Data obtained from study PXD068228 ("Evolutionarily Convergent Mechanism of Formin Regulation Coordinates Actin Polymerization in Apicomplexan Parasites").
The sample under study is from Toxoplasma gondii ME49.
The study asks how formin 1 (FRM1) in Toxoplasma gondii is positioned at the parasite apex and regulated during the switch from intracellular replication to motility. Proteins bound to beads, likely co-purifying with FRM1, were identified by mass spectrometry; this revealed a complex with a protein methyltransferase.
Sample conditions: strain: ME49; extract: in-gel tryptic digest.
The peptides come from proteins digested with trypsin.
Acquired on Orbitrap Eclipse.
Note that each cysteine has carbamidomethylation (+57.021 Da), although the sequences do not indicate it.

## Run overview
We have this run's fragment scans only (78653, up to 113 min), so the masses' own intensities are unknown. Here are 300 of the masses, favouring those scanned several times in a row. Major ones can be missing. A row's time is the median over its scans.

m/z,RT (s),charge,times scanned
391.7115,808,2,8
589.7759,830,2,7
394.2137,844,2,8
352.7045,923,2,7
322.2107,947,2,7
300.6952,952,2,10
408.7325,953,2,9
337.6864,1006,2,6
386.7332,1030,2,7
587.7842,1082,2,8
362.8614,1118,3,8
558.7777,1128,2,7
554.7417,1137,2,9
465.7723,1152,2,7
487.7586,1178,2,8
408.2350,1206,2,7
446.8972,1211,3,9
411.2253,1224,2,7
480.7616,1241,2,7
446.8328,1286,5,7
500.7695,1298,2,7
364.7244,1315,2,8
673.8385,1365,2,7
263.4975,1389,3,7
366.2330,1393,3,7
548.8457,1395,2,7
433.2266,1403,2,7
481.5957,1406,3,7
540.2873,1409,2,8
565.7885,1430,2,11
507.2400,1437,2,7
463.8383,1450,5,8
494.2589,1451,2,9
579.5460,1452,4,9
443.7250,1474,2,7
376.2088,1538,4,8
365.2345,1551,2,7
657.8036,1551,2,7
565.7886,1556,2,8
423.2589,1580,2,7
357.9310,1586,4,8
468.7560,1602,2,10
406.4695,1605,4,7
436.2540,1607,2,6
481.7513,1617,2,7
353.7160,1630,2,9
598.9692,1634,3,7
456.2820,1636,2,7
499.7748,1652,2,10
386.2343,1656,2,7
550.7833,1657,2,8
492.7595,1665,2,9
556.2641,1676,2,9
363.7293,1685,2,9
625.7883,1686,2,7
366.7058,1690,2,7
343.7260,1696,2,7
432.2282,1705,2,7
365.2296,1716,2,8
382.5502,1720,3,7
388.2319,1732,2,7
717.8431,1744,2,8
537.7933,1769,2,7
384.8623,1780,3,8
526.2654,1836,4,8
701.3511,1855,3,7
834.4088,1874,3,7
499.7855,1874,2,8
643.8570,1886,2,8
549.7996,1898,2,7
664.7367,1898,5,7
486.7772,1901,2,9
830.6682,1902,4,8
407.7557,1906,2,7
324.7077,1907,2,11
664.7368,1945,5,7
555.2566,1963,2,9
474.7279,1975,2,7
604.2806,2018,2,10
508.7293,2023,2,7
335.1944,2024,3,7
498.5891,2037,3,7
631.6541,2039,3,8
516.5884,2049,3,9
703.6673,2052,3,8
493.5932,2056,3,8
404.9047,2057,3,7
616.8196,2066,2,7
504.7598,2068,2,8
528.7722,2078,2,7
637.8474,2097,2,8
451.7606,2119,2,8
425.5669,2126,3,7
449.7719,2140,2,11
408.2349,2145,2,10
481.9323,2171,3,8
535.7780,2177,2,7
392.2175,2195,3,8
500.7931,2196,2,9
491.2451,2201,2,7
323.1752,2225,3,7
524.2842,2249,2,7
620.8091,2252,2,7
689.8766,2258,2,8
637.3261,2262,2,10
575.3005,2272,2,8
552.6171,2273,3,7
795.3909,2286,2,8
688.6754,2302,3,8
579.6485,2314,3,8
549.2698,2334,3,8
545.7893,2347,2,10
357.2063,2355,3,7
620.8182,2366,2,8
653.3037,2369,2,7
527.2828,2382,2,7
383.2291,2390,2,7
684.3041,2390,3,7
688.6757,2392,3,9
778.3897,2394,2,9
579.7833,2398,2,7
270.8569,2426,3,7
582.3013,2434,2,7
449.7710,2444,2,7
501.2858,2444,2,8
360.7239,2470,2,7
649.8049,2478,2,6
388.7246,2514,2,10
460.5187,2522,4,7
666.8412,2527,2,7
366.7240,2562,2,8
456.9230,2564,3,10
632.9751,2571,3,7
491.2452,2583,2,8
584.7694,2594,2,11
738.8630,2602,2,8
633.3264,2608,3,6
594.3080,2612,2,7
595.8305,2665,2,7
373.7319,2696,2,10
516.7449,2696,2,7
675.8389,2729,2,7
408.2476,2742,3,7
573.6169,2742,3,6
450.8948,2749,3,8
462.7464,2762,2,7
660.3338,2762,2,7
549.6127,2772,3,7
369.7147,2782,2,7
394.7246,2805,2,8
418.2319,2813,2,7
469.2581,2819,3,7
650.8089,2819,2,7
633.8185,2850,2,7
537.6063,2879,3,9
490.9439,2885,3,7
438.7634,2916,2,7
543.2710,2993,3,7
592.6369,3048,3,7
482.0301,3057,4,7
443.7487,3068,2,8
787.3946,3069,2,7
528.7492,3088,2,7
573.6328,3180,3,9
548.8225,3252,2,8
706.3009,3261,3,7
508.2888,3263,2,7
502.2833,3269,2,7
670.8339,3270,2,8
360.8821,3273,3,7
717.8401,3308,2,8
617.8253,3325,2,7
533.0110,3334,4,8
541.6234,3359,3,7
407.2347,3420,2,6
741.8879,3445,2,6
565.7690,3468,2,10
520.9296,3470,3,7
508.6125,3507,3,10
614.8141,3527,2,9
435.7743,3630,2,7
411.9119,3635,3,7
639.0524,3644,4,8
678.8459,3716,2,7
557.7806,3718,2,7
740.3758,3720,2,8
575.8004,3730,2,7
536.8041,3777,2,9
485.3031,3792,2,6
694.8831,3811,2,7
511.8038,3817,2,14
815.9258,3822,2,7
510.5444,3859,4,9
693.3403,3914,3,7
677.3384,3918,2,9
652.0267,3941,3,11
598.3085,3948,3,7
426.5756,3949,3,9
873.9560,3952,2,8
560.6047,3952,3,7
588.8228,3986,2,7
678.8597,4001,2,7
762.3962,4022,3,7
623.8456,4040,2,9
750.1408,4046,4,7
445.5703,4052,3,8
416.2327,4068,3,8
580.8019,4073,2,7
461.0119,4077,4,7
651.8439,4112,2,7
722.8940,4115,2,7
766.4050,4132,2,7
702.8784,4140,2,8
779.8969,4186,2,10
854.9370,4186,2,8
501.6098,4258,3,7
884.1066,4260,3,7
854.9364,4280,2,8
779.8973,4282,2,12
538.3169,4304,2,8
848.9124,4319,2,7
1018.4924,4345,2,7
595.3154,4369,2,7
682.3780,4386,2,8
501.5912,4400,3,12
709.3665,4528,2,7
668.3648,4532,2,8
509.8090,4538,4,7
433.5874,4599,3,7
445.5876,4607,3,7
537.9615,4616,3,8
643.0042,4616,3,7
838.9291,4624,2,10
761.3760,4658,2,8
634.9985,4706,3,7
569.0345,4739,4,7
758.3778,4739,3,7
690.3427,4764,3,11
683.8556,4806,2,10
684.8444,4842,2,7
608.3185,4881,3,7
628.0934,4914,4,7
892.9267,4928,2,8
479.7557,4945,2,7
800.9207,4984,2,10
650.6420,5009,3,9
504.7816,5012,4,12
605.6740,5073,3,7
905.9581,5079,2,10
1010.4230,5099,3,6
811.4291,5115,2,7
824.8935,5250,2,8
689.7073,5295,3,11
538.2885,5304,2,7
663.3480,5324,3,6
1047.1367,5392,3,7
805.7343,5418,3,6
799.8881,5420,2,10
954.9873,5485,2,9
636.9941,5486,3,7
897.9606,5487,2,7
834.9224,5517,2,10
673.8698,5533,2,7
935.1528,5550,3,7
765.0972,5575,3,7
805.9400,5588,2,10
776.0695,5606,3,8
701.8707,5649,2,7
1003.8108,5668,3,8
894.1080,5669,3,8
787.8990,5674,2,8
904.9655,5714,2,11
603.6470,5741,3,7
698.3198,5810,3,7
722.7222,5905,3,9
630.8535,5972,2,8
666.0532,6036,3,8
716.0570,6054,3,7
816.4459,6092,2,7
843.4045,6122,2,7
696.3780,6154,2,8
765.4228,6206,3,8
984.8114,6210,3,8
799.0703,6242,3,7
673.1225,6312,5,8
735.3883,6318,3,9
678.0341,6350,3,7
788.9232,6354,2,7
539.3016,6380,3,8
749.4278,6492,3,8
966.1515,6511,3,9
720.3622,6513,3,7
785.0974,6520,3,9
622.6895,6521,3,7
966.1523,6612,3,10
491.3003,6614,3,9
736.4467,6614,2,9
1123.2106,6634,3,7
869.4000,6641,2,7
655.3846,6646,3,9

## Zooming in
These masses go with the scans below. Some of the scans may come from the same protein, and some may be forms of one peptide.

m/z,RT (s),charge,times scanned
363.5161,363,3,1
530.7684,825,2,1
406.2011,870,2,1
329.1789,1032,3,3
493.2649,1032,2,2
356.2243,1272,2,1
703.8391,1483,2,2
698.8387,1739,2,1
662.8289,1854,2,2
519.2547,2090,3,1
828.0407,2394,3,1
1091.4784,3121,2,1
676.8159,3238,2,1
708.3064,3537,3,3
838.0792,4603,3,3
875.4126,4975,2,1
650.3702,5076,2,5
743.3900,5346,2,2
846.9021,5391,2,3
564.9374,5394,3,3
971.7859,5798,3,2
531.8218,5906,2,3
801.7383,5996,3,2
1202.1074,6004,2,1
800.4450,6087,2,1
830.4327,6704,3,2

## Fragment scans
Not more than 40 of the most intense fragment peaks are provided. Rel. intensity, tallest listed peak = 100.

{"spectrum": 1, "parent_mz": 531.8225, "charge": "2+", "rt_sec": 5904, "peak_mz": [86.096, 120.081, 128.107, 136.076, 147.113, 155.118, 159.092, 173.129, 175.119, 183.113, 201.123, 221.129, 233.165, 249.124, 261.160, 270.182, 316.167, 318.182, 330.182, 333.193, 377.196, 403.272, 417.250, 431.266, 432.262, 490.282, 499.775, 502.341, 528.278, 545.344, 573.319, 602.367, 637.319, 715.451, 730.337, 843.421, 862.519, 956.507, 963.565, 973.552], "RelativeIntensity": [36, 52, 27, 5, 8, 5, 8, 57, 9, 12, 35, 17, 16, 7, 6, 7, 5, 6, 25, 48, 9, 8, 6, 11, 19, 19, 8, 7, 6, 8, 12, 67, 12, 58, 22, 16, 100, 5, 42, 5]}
Possible peptides:
  VTFLGLVWK | confident
Fragment ions: 86.096 -> immonium L/I, 120.081 -> immonium F, 147.113 -> y1+, 159.092 -> immonium W, 173.129 -> a2+, 183.113 -> b2-H2O+, 201.123 -> b2+, 221.129 -> TF-CO internal, 233.165 -> FL-CO internal, 249.124 -> TF internal, 261.160 -> FL internal, 270.182 -> GLV internal, 316.167 -> y2-NH3+, 318.182 -> FLG internal, 330.182 -> b3-H2O+, 333.193 -> y2+, 431.266 -> FLGL internal, 432.262 -> y3+, 545.344 -> y4+, 602.367 -> y5+, 715.451 -> y6+, 862.519 -> y7+, 963.565 -> y8+

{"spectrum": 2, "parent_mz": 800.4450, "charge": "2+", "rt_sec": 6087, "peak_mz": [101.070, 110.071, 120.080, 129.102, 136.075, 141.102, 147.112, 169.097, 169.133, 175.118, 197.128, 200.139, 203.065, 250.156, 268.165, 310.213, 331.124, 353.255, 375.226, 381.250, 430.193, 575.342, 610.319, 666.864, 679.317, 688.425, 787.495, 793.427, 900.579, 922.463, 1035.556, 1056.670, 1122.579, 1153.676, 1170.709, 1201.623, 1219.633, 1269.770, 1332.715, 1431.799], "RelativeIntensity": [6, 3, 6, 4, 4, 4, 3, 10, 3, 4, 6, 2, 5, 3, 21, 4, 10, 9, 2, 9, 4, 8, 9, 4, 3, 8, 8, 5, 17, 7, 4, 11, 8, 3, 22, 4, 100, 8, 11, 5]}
Possible peptides:
  APVLPSLEEAFALSR | confident
Fragment ions: 120.080 -> immonium F, 141.102 -> a2+, 169.097 -> b2+, 169.133 -> PV-CO internal, 175.118 -> y1+, 197.128 -> PV internal, 250.156 -> b3-H2O+, 268.165 -> b3+, 310.213 -> PVL internal, 353.255 -> a4+, 381.250 -> b4+, 610.319 -> y11++, 666.864 -> y12++, 793.427 -> y7+, 922.463 -> y8+, 1035.556 -> y9+, 1122.579 -> y10+, 1201.623 -> y11-H2O+, 1219.633 -> y11+, 1332.715 -> y12+, 1431.799 -> y13+

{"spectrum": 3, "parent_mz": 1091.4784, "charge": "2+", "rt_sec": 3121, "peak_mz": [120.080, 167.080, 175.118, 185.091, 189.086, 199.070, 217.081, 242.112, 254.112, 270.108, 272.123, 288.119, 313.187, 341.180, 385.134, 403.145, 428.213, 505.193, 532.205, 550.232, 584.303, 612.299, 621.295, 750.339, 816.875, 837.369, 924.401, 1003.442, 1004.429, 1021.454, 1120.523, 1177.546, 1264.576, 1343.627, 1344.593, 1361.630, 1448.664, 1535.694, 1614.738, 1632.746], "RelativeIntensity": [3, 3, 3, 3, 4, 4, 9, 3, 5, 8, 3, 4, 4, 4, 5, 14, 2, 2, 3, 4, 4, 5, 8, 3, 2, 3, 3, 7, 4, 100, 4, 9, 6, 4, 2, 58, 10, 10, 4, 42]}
Possible peptides:
  DTADFPSSPSGVPSSEAGSSGSR | confident
Fragment ions: 120.080 -> immonium F, 167.080 -> PS-H2O internal, 175.118 -> y1+, 185.091 -> PS internal, 189.086 -> a2+, 199.070 -> b2-H2O+, 217.081 -> b2+, 242.112 -> PSG internal, 254.112 -> PSS-H2O internal, 270.108 -> b3-H2O+, 272.123 -> PSS internal, 288.119 -> b3+, 341.180 -> PSGV internal, 385.134 -> b4-H2O+, 403.145 -> b4+, 532.205 -> b5-H2O+, 621.295 -> y7+, 750.339 -> y8+, 816.875 -> y18++, 837.369 -> y9+, 924.401 -> y10+, 1003.442 -> y11-H2O+, 1004.429 -> y11-NH3+, 1021.454 -> y11+, 1120.523 -> y12+, 1177.546 -> y13+, 1264.576 -> y14+, 1343.627 -> y15-H2O+, 1344.593 -> y15-NH3+, 1361.630 -> y15+, 1448.664 -> y16+, 1535.694 -> y17+, 1614.738 -> y18-H2O+, 1632.746 -> y18+

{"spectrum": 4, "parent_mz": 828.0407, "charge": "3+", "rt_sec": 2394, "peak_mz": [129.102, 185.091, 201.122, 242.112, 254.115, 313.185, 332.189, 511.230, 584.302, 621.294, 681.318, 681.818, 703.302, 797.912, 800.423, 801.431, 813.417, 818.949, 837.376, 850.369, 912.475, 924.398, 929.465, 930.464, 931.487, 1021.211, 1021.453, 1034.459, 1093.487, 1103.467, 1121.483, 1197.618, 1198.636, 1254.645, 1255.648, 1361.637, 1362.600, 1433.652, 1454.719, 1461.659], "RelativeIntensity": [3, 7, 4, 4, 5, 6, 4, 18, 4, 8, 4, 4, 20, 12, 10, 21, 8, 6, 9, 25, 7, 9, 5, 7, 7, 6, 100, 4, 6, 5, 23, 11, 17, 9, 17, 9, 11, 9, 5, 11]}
Against scan 3, this peptide measures about 300.16 Da heavier. Shared peaks include scan 3's y7+, y9+, y10+, y11+ and y15+. Moved by the same mass: scan 3's b4+ to 703.302 (b7+ here).
Possible peptides:
  SGRDTADFPSSPSGVPSSEAGSSGSR | fairly confident
Fragment ions: 185.091 -> PS internal, 242.112 -> PSG internal, 511.230 -> y11++, 621.294 -> y7+, 681.318 -> y15++, 681.818 -> y15++ isotope, 703.302 -> b7+, 837.376 -> y9+, 850.369 -> b8+, 924.398 -> y10+, 1021.453 -> y11+, 1034.459 -> b10+, 1093.487 -> a11+, 1103.467 -> b11-H2O+, 1121.483 -> b11+, 1361.637 -> y15+, 1362.600 -> b14+, 1461.659 -> b15+

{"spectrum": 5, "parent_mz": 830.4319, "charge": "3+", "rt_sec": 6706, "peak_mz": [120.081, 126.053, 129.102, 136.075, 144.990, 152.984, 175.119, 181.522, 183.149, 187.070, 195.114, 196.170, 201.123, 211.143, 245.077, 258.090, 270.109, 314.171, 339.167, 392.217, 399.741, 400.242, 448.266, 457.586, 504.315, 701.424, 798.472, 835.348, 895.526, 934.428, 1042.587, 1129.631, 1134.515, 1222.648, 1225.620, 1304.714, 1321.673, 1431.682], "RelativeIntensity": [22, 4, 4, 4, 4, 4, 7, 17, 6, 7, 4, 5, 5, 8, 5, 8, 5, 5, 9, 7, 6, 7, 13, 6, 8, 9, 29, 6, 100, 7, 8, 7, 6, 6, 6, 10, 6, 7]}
Possible peptides:
  ADEDVAAYVAELLSFPPPLVSTGK | fairly confident
Fragment ions: 120.081 -> immonium F, 129.102 -> y1-H2O+, 136.075 -> immonium Y, 183.149 -> PL-CO internal, 187.070 -> b2+, 195.114 -> PP internal, 201.123 -> LS internal, 211.143 -> PL internal, 245.077 -> DE internal, 314.171 -> AEL internal, 392.217 -> y4+, 399.741 -> y8++, 448.266 -> y9++, 504.315 -> PPPLV internal, 701.424 -> y7+, 798.472 -> y8+, 835.348 -> b8+, 895.526 -> y9+, 934.428 -> b9+, 1042.587 -> y10+, 1129.631 -> y11+, 1134.515 -> b11+

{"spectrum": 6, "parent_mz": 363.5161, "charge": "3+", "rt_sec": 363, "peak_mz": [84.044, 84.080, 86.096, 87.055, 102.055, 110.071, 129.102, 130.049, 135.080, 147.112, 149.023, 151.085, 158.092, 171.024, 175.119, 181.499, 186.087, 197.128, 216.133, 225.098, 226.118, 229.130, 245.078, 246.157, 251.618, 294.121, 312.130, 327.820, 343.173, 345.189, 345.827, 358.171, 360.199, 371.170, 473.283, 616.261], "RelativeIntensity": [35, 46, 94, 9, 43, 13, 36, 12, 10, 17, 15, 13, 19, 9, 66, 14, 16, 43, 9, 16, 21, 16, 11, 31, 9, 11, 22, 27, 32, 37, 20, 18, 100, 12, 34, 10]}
Possible peptides:
  NKDEELNAR | confident
Fragment ions: 84.044 -> immonium E-H2O, 84.080 -> immonium K-NH3, 86.096 -> immonium L/I, 87.055 -> a1+, 102.055 -> immonium E, 158.092 -> y1-NH3+, 175.119 -> y1+, 186.087 -> NA internal, 226.118 -> b2-NH3+, 229.130 -> y2-NH3+, 245.078 -> DE internal, 246.157 -> y2+, 343.173 -> y3-NH3+, 358.171 -> b3+, 360.199 -> y3+, 473.283 -> y4+, 616.261 -> b5+

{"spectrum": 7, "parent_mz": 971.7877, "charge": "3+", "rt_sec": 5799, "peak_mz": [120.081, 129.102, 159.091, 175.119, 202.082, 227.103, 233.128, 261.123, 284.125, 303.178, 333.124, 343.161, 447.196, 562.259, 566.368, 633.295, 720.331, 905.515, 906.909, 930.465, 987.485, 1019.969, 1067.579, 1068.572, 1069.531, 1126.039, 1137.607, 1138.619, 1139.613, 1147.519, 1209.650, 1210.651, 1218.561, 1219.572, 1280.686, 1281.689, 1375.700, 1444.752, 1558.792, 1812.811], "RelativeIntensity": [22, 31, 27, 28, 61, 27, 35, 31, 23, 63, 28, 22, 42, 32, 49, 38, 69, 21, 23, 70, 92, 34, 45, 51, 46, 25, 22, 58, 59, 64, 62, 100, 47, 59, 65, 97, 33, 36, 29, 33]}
Possible peptides:
  SNMWENVLKPGEYFACGPLSASGDGAR | fairly confident
Fragment ions: 120.081 -> immonium F, 159.091 -> immonium W, 175.119 -> y1+, 202.082 -> b2+, 284.125 -> PGE internal, 303.178 -> y3+, 333.124 -> b3+, 343.161 -> ENV internal, 562.259 -> y6+, 633.295 -> y7+, 720.331 -> y8+, 930.465 -> y10+, 987.485 -> y11+, 1147.519 -> y12+, 1218.561 -> y13+, 1219.572 -> y13+ isotope

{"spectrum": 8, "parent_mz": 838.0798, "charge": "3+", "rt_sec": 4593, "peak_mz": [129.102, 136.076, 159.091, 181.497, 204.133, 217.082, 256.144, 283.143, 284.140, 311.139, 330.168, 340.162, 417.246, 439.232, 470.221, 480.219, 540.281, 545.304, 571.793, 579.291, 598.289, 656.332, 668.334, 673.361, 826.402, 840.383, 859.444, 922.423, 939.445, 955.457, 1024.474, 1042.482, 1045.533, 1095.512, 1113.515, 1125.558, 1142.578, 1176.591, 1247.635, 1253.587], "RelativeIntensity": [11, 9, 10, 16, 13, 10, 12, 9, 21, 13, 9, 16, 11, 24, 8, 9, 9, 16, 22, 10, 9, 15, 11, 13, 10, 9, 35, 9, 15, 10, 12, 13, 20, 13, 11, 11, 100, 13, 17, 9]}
Possible peptides:
  SAPGGQVTQSEASAVPWWQQNVGK | fairly confident
Fragment ions: 129.102 -> y1-H2O+, 159.091 -> immonium W, 204.133 -> y2+, 217.082 -> SE internal, 256.144 -> PW-CO internal, 284.140 -> PW internal, 340.162 -> PGGQ internal, 417.246 -> y4+, 439.232 -> PGGQV internal, 470.221 -> PWW internal, 480.219 -> b6-H2O+, 540.281 -> PGGQVT internal, 545.304 -> y5+, 571.793 -> y9++, 579.291 -> b7-H2O+, 656.332 -> y6-NH3+, 673.361 -> y6+, 826.402 -> b9+, 840.383 -> PWWQQN internal, 859.444 -> y7+, 1024.474 -> b11-H2O+, 1042.482 -> b11+, 1045.533 -> y8+, 1095.512 -> b12-H2O+, 1113.515 -> b12+, 1125.558 -> y9-NH3+, 1142.578 -> y9+, 1253.587 -> b14-H2O+

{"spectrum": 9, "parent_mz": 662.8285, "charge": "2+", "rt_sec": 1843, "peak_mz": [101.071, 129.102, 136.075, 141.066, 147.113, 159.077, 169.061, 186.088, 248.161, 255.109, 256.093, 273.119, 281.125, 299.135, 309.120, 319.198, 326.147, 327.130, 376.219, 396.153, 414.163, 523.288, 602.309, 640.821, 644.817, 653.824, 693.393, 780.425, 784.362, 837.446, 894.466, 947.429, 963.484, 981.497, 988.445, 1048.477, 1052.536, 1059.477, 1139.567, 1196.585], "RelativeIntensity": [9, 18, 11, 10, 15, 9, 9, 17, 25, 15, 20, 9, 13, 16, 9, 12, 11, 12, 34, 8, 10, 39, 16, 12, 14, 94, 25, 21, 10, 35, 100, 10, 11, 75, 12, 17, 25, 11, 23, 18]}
Possible peptides:
  QGSASGGSGLFGATK | confident
Fragment ions: 101.071 -> a1+, 129.102 -> y1-H2O+, 141.066 -> SA-H2O internal, 147.113 -> y1+, 159.077 -> SA internal, 169.061 -> b2-NH3+, 186.088 -> b2+, 248.161 -> y2+, 255.109 -> b3-H2O+, 256.093 -> b3-NH3+, 273.119 -> b3+, 319.198 -> y3+, 326.147 -> b4-H2O+, 327.130 -> b4-NH3+, 376.219 -> y4+, 414.163 -> b5-NH3+, 523.288 -> y5+, 653.824 -> prec-H2O++, 693.393 -> y7+, 780.425 -> y8+, 784.362 -> b10-H2O+, 837.446 -> y9+, 894.466 -> y10+, 963.484 -> y11-H2O+, 981.497 -> y11+, 988.445 -> b12-H2O+, 1052.536 -> y12+, 1059.477 -> b13-H2O+, 1139.567 -> y13+, 1196.585 -> y14+

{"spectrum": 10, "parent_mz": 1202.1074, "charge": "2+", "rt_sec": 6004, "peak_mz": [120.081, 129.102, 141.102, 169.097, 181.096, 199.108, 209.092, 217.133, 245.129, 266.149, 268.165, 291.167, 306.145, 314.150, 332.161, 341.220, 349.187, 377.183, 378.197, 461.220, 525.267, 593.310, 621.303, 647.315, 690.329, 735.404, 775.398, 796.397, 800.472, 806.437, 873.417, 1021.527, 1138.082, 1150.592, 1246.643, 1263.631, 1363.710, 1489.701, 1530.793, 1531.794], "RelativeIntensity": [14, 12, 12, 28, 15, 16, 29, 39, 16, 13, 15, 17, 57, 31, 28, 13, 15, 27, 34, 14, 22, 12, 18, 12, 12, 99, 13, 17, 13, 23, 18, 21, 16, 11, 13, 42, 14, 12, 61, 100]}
Possible peptides:
  EPPAPFSFPAVGGGAGGTAPLFSSGK | fairly confident
Fragment ions: 120.081 -> immonium F, 129.102 -> y1-H2O+, 141.102 -> PA-CO internal, 169.097 -> PA internal, 199.108 -> a2+, 209.092 -> b2-H2O+, 217.133 -> PF-CO internal, 245.129 -> PF internal, 266.149 -> PPA internal, 268.165 -> PAV internal, 291.167 -> y3+, 306.145 -> b3-H2O+, 314.150 -> PFS-H2O internal, 332.161 -> PFS internal, 377.183 -> b4-H2O+, 378.197 -> y4+, 525.267 -> y5+, 621.303 -> b6-H2O+, 647.315 -> PAPFSF internal, 735.404 -> y7+, 806.437 -> y8+, 873.417 -> b8+, 1021.527 -> y11+, 1263.631 -> y15+, 1530.793 -> y18+, 1531.794 -> y18+ isotope

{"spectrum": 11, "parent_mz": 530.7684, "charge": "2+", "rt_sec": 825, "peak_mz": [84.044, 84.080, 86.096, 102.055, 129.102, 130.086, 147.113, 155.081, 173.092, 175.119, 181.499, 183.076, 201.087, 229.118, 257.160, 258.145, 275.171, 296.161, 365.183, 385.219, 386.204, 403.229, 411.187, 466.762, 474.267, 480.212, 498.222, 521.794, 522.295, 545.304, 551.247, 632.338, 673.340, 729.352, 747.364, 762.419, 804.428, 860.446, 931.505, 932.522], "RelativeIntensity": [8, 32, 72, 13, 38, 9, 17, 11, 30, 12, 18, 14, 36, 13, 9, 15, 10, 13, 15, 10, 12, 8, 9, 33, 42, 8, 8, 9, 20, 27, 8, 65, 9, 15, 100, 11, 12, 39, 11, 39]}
Possible peptides:
  EALDSAAQQK | confident
Fragment ions: 84.044 -> immonium E-H2O, 84.080 -> immonium K-NH3, 86.096 -> immonium L/I, 102.055 -> a1+, 129.102 -> y1-H2O+, 130.086 -> y1-NH3+, 147.113 -> y1+, 173.092 -> a2+, 183.076 -> b2-H2O+, 201.087 -> b2+, 229.118 -> LD internal, 257.160 -> y2-H2O+, 258.145 -> y2-NH3+, 275.171 -> y2+, 296.161 -> b3-H2O+, 365.183 -> y7-H2O++, 385.219 -> y3-H2O+, 386.204 -> y3-NH3+, 403.229 -> y3+, 411.187 -> b4-H2O+, 474.267 -> y4+, 498.222 -> b5-H2O+, 545.304 -> y5+, 632.338 -> y6+, 729.352 -> y7-H2O+, 747.364 -> y7+, 860.446 -> y8+

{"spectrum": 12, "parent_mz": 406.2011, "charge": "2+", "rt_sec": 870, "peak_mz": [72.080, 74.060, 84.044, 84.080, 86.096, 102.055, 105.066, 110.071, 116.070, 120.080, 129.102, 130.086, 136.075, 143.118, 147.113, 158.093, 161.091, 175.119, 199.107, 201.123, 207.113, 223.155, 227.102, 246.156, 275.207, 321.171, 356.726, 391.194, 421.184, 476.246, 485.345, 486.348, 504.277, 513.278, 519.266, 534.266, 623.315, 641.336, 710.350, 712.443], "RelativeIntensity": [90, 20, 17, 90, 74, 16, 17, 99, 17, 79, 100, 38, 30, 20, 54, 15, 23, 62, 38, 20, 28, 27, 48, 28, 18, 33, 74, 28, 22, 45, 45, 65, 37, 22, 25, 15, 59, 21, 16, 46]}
Possible peptides:
  TSFATER | confident
Fragment ions: 74.060 -> a1+, 84.044 -> immonium E-H2O, 102.055 -> immonium E, 120.080 -> immonium F, 158.093 -> y1-NH3+, 161.091 -> a2+, 175.119 -> y1+, 476.246 -> y4+, 623.315 -> y5+, 710.350 -> y6+

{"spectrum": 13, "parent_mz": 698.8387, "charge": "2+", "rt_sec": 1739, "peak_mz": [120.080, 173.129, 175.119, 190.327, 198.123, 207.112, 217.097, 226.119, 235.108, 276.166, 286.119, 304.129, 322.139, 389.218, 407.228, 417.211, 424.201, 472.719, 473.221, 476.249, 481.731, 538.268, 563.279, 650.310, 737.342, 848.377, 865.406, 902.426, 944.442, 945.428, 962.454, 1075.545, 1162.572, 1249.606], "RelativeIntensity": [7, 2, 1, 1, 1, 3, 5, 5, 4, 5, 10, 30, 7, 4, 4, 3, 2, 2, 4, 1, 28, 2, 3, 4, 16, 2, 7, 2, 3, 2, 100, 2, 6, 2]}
Possible peptides:
  FSSLPQSSSAETR | confident
Fragment ions: 120.080 -> immonium F, 175.119 -> y1+, 198.123 -> PQ-CO internal, 207.112 -> a2+, 217.097 -> b2-H2O+, 226.119 -> PQ internal, 235.108 -> b2+, 276.166 -> y2+, 304.129 -> b3-H2O+, 322.139 -> b3+, 417.211 -> b4-H2O+, 424.201 -> y8-H2O++, 473.221 -> y9-NH3++, 476.249 -> y4+, 481.731 -> y9++, 538.268 -> y10++, 563.279 -> y5+, 650.310 -> y6+, 737.342 -> y7+, 848.377 -> y8-NH3+, 865.406 -> y8+, 944.442 -> y9-H2O+, 945.428 -> y9-NH3+, 962.454 -> y9+, 1075.545 -> y10+, 1162.572 -> y11+, 1249.606 -> y12+

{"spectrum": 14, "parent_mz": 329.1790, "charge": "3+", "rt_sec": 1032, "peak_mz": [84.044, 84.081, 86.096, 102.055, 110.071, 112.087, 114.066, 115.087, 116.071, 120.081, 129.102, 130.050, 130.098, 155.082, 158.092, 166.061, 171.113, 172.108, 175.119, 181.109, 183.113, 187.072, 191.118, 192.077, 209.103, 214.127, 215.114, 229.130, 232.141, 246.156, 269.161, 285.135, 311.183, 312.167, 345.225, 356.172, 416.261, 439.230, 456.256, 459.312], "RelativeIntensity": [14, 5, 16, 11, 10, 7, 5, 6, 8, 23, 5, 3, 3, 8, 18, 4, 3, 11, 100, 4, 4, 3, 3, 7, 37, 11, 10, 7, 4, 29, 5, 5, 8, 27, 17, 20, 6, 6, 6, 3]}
Possible peptides:
  AHFVGEVAR | confident
Fragment ions: 84.044 -> immonium E-H2O, 102.055 -> immonium E, 110.071 -> immonium H, 112.087 -> immonium R-NH3, 120.081 -> immonium F, 158.092 -> y1-NH3+, 171.113 -> VA internal, 175.119 -> y1+, 181.109 -> a2+, 187.072 -> GE internal, 209.103 -> b2+, 229.130 -> y2-NH3+, 246.156 -> y2+, 285.135 -> HF internal, 345.225 -> y3+, 356.172 -> b3+, 456.256 -> y4-H2O+

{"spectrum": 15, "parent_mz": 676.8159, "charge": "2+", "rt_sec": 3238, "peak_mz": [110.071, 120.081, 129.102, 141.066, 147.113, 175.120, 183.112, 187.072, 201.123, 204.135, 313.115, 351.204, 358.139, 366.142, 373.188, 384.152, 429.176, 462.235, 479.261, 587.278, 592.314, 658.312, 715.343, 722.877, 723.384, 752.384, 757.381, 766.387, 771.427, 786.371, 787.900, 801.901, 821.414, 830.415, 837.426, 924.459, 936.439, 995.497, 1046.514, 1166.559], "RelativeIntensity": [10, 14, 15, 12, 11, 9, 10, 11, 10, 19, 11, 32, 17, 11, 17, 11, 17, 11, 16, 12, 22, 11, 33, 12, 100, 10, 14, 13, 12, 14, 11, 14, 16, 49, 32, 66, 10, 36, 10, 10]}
Possible peptides:
  ADGNASNPFQFGK | confident
Fragment ions: 120.081 -> immonium F, 129.102 -> y1-H2O+, 147.113 -> y1+, 187.072 -> b2+, 204.135 -> y2+, 351.204 -> y3+, 358.139 -> b4+, 373.188 -> PFQ internal, 429.176 -> b5+, 462.235 -> y4-NH3+, 479.261 -> y4+, 723.384 -> y6+, 837.426 -> y7+, 924.459 -> y8+, 995.497 -> y9+, 1166.559 -> y11+
Another precursor seems to contribute: RRGEEGAVLAGSFGGSAGPYAGAGPEER, charge 4, m/z 677.08; its peaks: 175.120 -> y1+, 587.278 -> y5+, 658.312 -> y6+, 715.343 -> y7+, 786.371 -> y8+

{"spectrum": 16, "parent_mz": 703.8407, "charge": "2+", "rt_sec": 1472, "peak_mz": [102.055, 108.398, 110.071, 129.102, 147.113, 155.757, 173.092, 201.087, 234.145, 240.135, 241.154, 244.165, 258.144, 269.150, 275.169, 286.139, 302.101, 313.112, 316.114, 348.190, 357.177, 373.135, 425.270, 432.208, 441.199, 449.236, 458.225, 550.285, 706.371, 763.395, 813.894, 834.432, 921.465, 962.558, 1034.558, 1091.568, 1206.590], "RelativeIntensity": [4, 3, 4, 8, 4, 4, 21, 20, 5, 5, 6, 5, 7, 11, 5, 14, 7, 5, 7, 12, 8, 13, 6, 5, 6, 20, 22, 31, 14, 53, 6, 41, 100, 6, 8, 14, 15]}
Possible peptides:
  AEDGLSAGGVTTNSK | confident
Fragment ions: 102.055 -> immonium E, 129.102 -> y1-H2O+, 147.113 -> y1+, 173.092 -> a2+, 201.087 -> b2+, 234.145 -> y2+, 240.135 -> GLS-H2O internal, 258.144 -> GLS internal, 286.139 -> DGL internal, 302.101 -> EDG internal, 316.114 -> b3+, 348.190 -> y3+, 373.135 -> b4+, 432.208 -> y4-NH3+, 449.236 -> y4+, 550.285 -> y5+, 706.371 -> y7+, 763.395 -> y8+, 834.432 -> y9+, 921.465 -> y10+, 1091.568 -> y12+, 1206.590 -> y13+

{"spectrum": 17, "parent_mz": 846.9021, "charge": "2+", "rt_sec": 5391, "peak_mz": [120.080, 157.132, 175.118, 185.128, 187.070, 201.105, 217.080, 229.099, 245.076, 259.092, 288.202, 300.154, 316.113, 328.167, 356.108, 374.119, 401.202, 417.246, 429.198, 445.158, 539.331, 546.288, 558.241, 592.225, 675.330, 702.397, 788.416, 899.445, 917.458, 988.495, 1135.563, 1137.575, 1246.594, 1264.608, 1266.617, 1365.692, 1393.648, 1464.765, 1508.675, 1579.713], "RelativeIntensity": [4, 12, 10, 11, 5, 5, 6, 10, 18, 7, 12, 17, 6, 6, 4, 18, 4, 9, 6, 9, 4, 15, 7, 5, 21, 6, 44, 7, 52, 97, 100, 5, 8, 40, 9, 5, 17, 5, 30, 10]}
Possible peptides:
  LADEEFAELEEEIR | confident
Fragment ions: 120.080 -> immonium F, 157.132 -> a2+, 175.118 -> y1+, 185.128 -> b2+, 187.070 -> AD internal, 217.080 -> DE-CO internal, 245.076 -> DE internal, 259.092 -> EE internal, 288.202 -> y2+, 300.154 -> b3+, 316.113 -> ADE internal, 356.108 -> DEE-H2O internal, 374.119 -> DEE internal, 401.202 -> a4+, 417.246 -> y3+, 429.198 -> b4+, 445.158 -> ADEE internal, 546.288 -> y4+, 558.241 -> b5+, 675.330 -> y5+, 788.416 -> y6+, 899.445 -> y7-H2O+, 917.458 -> y7+, 988.495 -> y8+, 1135.563 -> y9+, 1246.594 -> y10-H2O+, 1264.608 -> y10+, 1393.648 -> y11+, 1508.675 -> y12+, 1579.713 -> y13+

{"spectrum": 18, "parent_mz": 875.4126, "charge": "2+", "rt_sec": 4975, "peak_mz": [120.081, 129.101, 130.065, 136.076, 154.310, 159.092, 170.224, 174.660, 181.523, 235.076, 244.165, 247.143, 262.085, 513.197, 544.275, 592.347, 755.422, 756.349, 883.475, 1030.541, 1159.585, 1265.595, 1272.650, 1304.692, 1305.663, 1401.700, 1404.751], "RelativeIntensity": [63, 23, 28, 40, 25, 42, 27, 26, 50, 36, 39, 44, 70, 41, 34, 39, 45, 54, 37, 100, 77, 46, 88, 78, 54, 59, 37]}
Possible peptides:
  M(ox)NSELEFQYFQGIK | confident
Fragment ions: 120.081 -> immonium F, 136.076 -> immonium Y, 262.085 -> b2+, 592.347 -> y5+, 755.422 -> y6+, 883.475 -> y7+, 1030.541 -> y8+, 1159.585 -> y9+, 1272.650 -> y10+, 1401.700 -> y11+

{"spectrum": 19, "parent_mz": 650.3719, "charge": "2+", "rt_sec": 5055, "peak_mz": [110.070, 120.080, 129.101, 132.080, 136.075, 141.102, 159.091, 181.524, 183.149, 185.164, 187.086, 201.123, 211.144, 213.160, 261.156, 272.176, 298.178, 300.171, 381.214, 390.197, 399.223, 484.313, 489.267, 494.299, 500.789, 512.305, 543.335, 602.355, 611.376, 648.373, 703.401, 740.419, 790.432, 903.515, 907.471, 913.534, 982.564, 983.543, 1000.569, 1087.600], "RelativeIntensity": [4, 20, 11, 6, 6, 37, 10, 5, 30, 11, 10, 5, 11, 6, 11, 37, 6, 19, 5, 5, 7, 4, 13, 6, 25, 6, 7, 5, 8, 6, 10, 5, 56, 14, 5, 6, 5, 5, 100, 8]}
Possible peptides:
  IWPISTIVENK | confident
Fragment ions: 129.101 -> y1-H2O+, 159.091 -> immonium W, 183.149 -> PI-CO internal, 185.164 -> IV-CO internal, 201.123 -> IS internal, 211.144 -> PI internal, 213.160 -> IV internal, 261.156 -> y2+, 272.176 -> a2+, 298.178 -> PIS internal, 300.171 -> b2+, 390.197 -> y3+, 399.223 -> PIST internal, 489.267 -> y4+, 500.789 -> y9++, 512.305 -> PISTI internal, 602.355 -> y5+, 611.376 -> PISTIV internal, 703.401 -> y6+, 790.432 -> y7+, 903.515 -> y8+, 982.564 -> y9-H2O+, 983.543 -> y9-NH3+, 1000.569 -> y9+

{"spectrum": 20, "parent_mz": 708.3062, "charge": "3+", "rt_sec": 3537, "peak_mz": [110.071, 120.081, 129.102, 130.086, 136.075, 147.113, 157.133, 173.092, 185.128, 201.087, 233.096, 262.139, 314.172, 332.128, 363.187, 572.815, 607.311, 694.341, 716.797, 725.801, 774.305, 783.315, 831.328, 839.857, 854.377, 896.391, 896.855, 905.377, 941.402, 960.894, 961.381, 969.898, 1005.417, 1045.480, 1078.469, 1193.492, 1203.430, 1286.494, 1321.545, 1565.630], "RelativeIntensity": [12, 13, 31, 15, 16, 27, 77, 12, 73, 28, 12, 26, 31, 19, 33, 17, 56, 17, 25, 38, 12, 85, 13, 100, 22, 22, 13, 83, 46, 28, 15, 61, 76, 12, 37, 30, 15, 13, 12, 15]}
Possible peptides:
  IAEMLDEQDHSCSPFTDK | confident
Fragment ions: 110.071 -> immonium H, 120.081 -> immonium F, 129.102 -> y1-H2O+, 130.086 -> y1-NH3+, 147.113 -> y1+, 157.133 -> a2+, 173.092 -> y3-H2O++, 185.128 -> b2+, 201.087 -> AE internal, 262.139 -> y2+, 314.172 -> b3+, 332.128 -> AEM internal, 363.187 -> y3+, 607.311 -> y5+, 694.341 -> y6+, 716.797 -> y12-H2O++, 725.801 -> y12++, 774.305 -> y13-H2O++, 783.315 -> y13++, 839.857 -> y14++, 854.377 -> y7+, 896.855 -> y15-NH3++, 905.377 -> y15++, 941.402 -> y8+, 960.894 -> y16-H2O++, 961.381 -> y16-NH3++, 969.898 -> y16++, 1005.417 -> y17++, 1078.469 -> y9+, 1193.492 -> y10+, 1321.545 -> y11+, 1565.630 -> y13+

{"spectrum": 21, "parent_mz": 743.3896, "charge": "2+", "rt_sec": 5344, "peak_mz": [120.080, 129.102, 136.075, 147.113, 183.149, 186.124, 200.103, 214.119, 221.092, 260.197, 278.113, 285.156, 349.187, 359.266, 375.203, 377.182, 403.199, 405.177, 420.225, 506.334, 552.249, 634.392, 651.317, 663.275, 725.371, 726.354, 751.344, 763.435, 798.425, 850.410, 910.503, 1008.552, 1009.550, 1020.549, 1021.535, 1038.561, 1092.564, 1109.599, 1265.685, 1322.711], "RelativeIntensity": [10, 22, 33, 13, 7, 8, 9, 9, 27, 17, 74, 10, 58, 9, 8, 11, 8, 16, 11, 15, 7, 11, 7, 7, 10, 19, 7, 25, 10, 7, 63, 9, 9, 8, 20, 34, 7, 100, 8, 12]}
Possible peptides:
  YGGVAQFEQFVLK | confident
Fragment ions: 120.080 -> immonium F, 129.102 -> y1-H2O+, 136.075 -> immonium Y, 147.113 -> y1+, 200.103 -> AQ internal, 214.119 -> GGV internal, 221.092 -> b2+, 260.197 -> y2+, 278.113 -> b3+, 285.156 -> GGVA internal, 349.187 -> a4+, 359.266 -> y3+, 375.203 -> QFV internal, 377.182 -> b4+, 405.177 -> QFE internal, 506.334 -> y4+, 552.249 -> FEQF internal, 634.392 -> y5+, 763.435 -> y6+, 910.503 -> y7+, 1020.549 -> y8-H2O+, 1021.535 -> y8-NH3+, 1038.561 -> y8+, 1092.564 -> y9-NH3+, 1109.599 -> y9+, 1265.685 -> y11+, 1322.711 -> y12+

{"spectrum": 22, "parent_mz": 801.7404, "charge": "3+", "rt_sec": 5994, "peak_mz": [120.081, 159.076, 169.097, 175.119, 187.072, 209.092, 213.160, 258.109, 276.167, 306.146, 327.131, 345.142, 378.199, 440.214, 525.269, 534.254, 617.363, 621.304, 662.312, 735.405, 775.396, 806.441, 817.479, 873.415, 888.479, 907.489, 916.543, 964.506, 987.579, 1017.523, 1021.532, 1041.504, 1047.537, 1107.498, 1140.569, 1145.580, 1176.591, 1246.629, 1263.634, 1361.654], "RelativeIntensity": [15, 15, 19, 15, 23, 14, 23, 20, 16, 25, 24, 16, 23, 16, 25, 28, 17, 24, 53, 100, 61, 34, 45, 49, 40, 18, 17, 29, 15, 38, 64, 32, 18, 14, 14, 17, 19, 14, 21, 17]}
The same neutral mass as scan 10, in a different charge state and at about the same time. The peaks in common include that scan's b8+, y4+, y5+, y7+, y8+, y11+ and y15+.
Possible peptides:
  EPPAPFSFPAVGGGAGGTAPLFSSGK | fairly confident
Fragment ions: 120.081 -> immonium F, 159.076 -> GT internal, 169.097 -> PA internal, 209.092 -> b2-H2O+, 306.146 -> b3-H2O+, 378.199 -> y4+, 525.269 -> y5+, 621.304 -> b6-H2O+, 735.405 -> y7+, 806.441 -> y8+, 873.415 -> b8+, 907.489 -> y9+, 964.506 -> y10+, 1021.532 -> y11+, 1041.504 -> b10+, 1140.569 -> b11+, 1263.634 -> y15+
Another precursor seems to contribute: VLVPVAHDSEEIEAVSIIDTLR, charge 3, m/z 802.43; its peaks: 175.119 -> y1+, 213.160 -> b2+, 617.363 -> y5+, 817.479 -> y7+, 916.543 -> y8+, 987.579 -> y9+, 1176.591 -> b11+

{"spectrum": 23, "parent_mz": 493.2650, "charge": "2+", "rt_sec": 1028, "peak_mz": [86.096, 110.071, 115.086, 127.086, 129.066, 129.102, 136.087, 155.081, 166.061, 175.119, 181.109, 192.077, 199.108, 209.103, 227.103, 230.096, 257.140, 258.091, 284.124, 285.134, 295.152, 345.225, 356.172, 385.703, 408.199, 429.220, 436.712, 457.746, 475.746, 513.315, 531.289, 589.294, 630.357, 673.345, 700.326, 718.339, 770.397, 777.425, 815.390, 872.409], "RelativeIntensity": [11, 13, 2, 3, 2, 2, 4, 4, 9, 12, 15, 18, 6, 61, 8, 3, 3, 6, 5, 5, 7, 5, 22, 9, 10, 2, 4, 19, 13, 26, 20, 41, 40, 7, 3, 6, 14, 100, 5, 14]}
The same neutral mass as scan 14, at another charge and at about the same time. The peaks in common include scan 14's b2+, b3+, y1+ and y3+.
Possible peptides:
  AHFVGEVAR | confident
Fragment ions: 110.071 -> immonium H, 175.119 -> y1+, 181.109 -> a2+, 209.103 -> b2+, 257.140 -> y5-H2O++, 285.134 -> HF internal, 345.225 -> y3+, 356.172 -> b3+, 457.746 -> y8++, 531.289 -> y5+, 630.357 -> y6+, 777.425 -> y7+

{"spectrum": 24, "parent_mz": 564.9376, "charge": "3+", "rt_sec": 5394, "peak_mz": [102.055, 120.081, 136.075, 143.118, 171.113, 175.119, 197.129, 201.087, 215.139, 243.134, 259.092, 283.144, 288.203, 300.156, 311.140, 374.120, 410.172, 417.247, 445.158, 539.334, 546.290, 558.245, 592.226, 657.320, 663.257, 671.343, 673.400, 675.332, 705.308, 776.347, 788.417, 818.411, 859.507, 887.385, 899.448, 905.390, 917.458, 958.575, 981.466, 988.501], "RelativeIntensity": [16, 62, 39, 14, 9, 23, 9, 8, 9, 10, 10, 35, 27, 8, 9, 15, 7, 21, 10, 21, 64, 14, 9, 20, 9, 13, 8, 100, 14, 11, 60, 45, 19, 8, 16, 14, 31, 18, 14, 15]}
The same neutral mass as scan 17, in a different charge state and at about the same time. The peaks in common include that scan's y1+, y2+, y3+, y4+, y5+, y6+, y7+ and y8+.
Possible peptides:
  LADEEFAELEEEIR | confident
Fragment ions: 102.055 -> immonium E, 120.081 -> immonium F, 175.119 -> y1+, 201.087 -> AE internal, 215.139 -> EL-CO internal, 243.134 -> EL internal, 259.092 -> EE internal, 288.203 -> y2+, 300.156 -> b3+, 374.120 -> DEE internal, 417.247 -> y3+, 445.158 -> ADEE internal, 546.290 -> y4+, 558.245 -> b5+, 657.320 -> y5-H2O+, 675.332 -> y5+, 705.308 -> b6+, 776.347 -> b7+, 788.417 -> y6+, 887.385 -> b8-H2O+, 899.448 -> y7-H2O+, 905.390 -> b8+, 917.458 -> y7+, 988.501 -> y8+

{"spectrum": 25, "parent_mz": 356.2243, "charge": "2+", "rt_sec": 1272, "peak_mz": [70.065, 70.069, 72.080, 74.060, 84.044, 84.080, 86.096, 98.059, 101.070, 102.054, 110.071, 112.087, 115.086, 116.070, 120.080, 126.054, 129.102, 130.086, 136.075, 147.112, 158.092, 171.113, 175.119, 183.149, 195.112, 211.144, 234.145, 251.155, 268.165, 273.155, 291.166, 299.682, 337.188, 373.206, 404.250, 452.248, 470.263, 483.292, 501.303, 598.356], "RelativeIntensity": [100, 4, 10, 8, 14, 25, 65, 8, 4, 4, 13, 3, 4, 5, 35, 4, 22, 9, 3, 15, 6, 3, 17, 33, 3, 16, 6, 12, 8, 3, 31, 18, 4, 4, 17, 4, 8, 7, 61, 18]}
Possible peptides:
  LPPLGSK | fairly confident
Fragment ions: 70.065 -> immonium P, 84.080 -> immonium K-NH3, 86.096 -> immonium L/I, 129.102 -> y1-H2O+, 130.086 -> y1-NH3+, 147.112 -> y1+, 171.113 -> LG internal, 183.149 -> a2+, 195.112 -> PP internal, 211.144 -> b2+, 234.145 -> y2+, 251.155 -> y5++, 268.165 -> PLG internal, 273.155 -> y3-H2O+, 291.166 -> y3+, 299.682 -> y6++, 404.250 -> y4+, 452.248 -> PPLGS internal, 483.292 -> y5-H2O+, 501.303 -> y5+, 598.356 -> y6+

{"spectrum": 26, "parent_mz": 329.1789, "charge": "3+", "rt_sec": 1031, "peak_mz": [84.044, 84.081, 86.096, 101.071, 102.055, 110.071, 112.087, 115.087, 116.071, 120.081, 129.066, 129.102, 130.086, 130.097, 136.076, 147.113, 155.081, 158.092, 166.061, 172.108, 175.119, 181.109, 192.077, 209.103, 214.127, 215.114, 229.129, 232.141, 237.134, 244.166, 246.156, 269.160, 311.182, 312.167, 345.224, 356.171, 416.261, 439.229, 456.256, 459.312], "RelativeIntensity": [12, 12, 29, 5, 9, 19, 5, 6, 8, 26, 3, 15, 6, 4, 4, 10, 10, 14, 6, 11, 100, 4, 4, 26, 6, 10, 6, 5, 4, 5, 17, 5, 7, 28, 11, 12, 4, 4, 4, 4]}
Same precursor as scan 14 and at about the same time. The peaks in common include scan 14's b2+, b3+, y1+, y2+ and y3+.
Possible peptides:
  AHFVGEVAR | confident
Fragment ions: 84.044 -> immonium E-H2O, 102.055 -> immonium E, 110.071 -> immonium H, 112.087 -> immonium R-NH3, 120.081 -> immonium F, 158.092 -> y1-NH3+, 175.119 -> y1+, 181.109 -> a2+, 209.103 -> b2+, 229.129 -> y2-NH3+, 246.156 -> y2+, 345.224 -> y3+, 356.171 -> b3+, 456.256 -> y4-H2O+

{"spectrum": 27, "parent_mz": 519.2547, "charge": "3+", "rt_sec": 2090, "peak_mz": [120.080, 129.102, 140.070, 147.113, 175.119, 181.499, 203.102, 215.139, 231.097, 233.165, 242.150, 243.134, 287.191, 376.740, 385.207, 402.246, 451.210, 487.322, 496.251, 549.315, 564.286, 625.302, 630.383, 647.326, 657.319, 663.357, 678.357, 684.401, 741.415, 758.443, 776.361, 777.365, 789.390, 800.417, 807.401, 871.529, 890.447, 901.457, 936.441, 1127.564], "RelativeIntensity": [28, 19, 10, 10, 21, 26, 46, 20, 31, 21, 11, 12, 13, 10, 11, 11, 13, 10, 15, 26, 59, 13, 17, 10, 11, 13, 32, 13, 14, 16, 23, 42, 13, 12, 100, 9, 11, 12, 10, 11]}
Possible peptides:
  IEGEPETHVNFQR | confident
Fragment ions: 120.080 -> immonium F, 175.119 -> y1+, 215.139 -> a2+, 243.134 -> b2+, 564.286 -> y4+, 657.319 -> y11++, 663.357 -> y5+, 800.417 -> y6+, 901.457 -> y7+, 1127.564 -> y9+
Another precursor seems to contribute: TEEEFNIR, charge 2, m/z 519.25; its peaks: 231.097 -> b2+, 402.246 -> y3+, 549.315 -> y4+, 678.357 -> y5+, 807.401 -> y6+, 936.441 -> y7+

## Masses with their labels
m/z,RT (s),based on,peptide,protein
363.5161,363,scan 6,NKDEELNAR,"TDC1, putative (A0A125YIE1)"
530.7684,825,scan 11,EALDSAAQQK,Small acidic protein-like domain-containing protein (S8G4Z1)
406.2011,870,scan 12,TSFATER,Uncharacterized protein (S8GE26)
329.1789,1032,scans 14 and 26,AHFVGEVAR,"TDC1, putative (A0A125YIE1)"
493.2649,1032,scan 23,AHFVGEVAR,"TDC1, putative (A0A125YIE1)"
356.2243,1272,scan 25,LPPLGSK,"TDC1, putative (A0A125YIE1)"
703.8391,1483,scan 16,AEDGLSAGGVTTNSK,Uncharacterized protein (S8GE26)
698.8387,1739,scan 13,FSSLPQSSSAETR,Uncharacterized protein (A0A7J6JUH4)
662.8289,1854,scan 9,QGSASGGSGLFGATK,Uncharacterized protein (S8GE26)
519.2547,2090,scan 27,IEGEPETHVNFQR,Uncharacterized protein (A0A7J6JUH4)
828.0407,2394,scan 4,SGRDTADFPSSPSGVPSSEAGSSGSR,"TDC1, putative (A0A125YIE1)"
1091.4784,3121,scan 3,DTADFPSSPSGVPSSEAGSSGSR,"TDC1, putative (A0A125YIE1)"
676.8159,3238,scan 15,ADGNASNPFQFGK,Uncharacterized protein (S8GE26)
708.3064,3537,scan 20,IAEMLDEQDHSCSPFTDK,"TDC1, putative (A0A125YIE1)"
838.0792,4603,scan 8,SAPGGQVTQSEASAVPWWQQNVGK,Uncharacterized protein (S8GE26)
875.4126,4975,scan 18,M(ox)NSELEFQYFQGIK,Small acidic protein-like domain-containing protein (S8G4Z1)
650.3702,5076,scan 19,IWPISTIVENK,"TDC1, putative (A0A125YIE1)"
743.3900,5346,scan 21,YGGVAQFEQFVLK,"TDC1, putative (A0A125YIE1)"
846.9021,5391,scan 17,LADEEFAELEEEIR,"TDC1, putative (A0A125YIE1)"
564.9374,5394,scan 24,LADEEFAELEEEIR,"TDC1, putative (A0A125YIE1)"
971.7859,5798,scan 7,SNMWENVLKPGEYFACGPLSASGDGAR,"TDC1, putative (A0A125YIE1)"
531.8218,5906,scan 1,VTFLGLVWK,"TDC1, putative (A0A125YIE1)"
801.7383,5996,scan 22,EPPAPFSFPAVGGGAGGTAPLFSSGK,Uncharacterized protein (S8GE26)
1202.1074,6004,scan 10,EPPAPFSFPAVGGGAGGTAPLFSSGK,Uncharacterized protein (S8GE26)
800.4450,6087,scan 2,APVLPSLEEAFALSR,Uncharacterized protein (A0A7J6JUH4)
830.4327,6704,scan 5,ADEDVAAYVAELLSFPPPLVSTGK,"TDC1, putative (A0A125YIE1)"

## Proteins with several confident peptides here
- Scans 1, 3, 4, 5, 6, 7, 14, 17, 19, 20, 21, 23, 24, 25 and 26: 12 peptides of TDC1, putative (TGME49_244370, A0A125YIE1). These scans cover residues 87-112, 115-145, 300-335, 366-379, 466-498 and 549-575 of its 584 residues.
- Scans 2, 13 and 27: 3 peptides of Uncharacterized protein (TGRH88_064440, A0A7J6JUH4). These scans cover residues 253-265, 612-626 and 757-769 of its 885 residues.
- Scans 8, 9, 10, 12, 15, 16 and 22: 6 peptides of Uncharacterized protein (TGME49_203780, S8GE26). These scans cover residues 554-560, 614-628, 633-658, 733-747, 905-928 and 1295-1307 of its 1475 residues.
- Scans 11 and 18: 2 peptides of Small acidic protein-like domain-containing protein (TGME49_235740, S8G4Z1). These scans cover residues 831-854 of its 865 residues.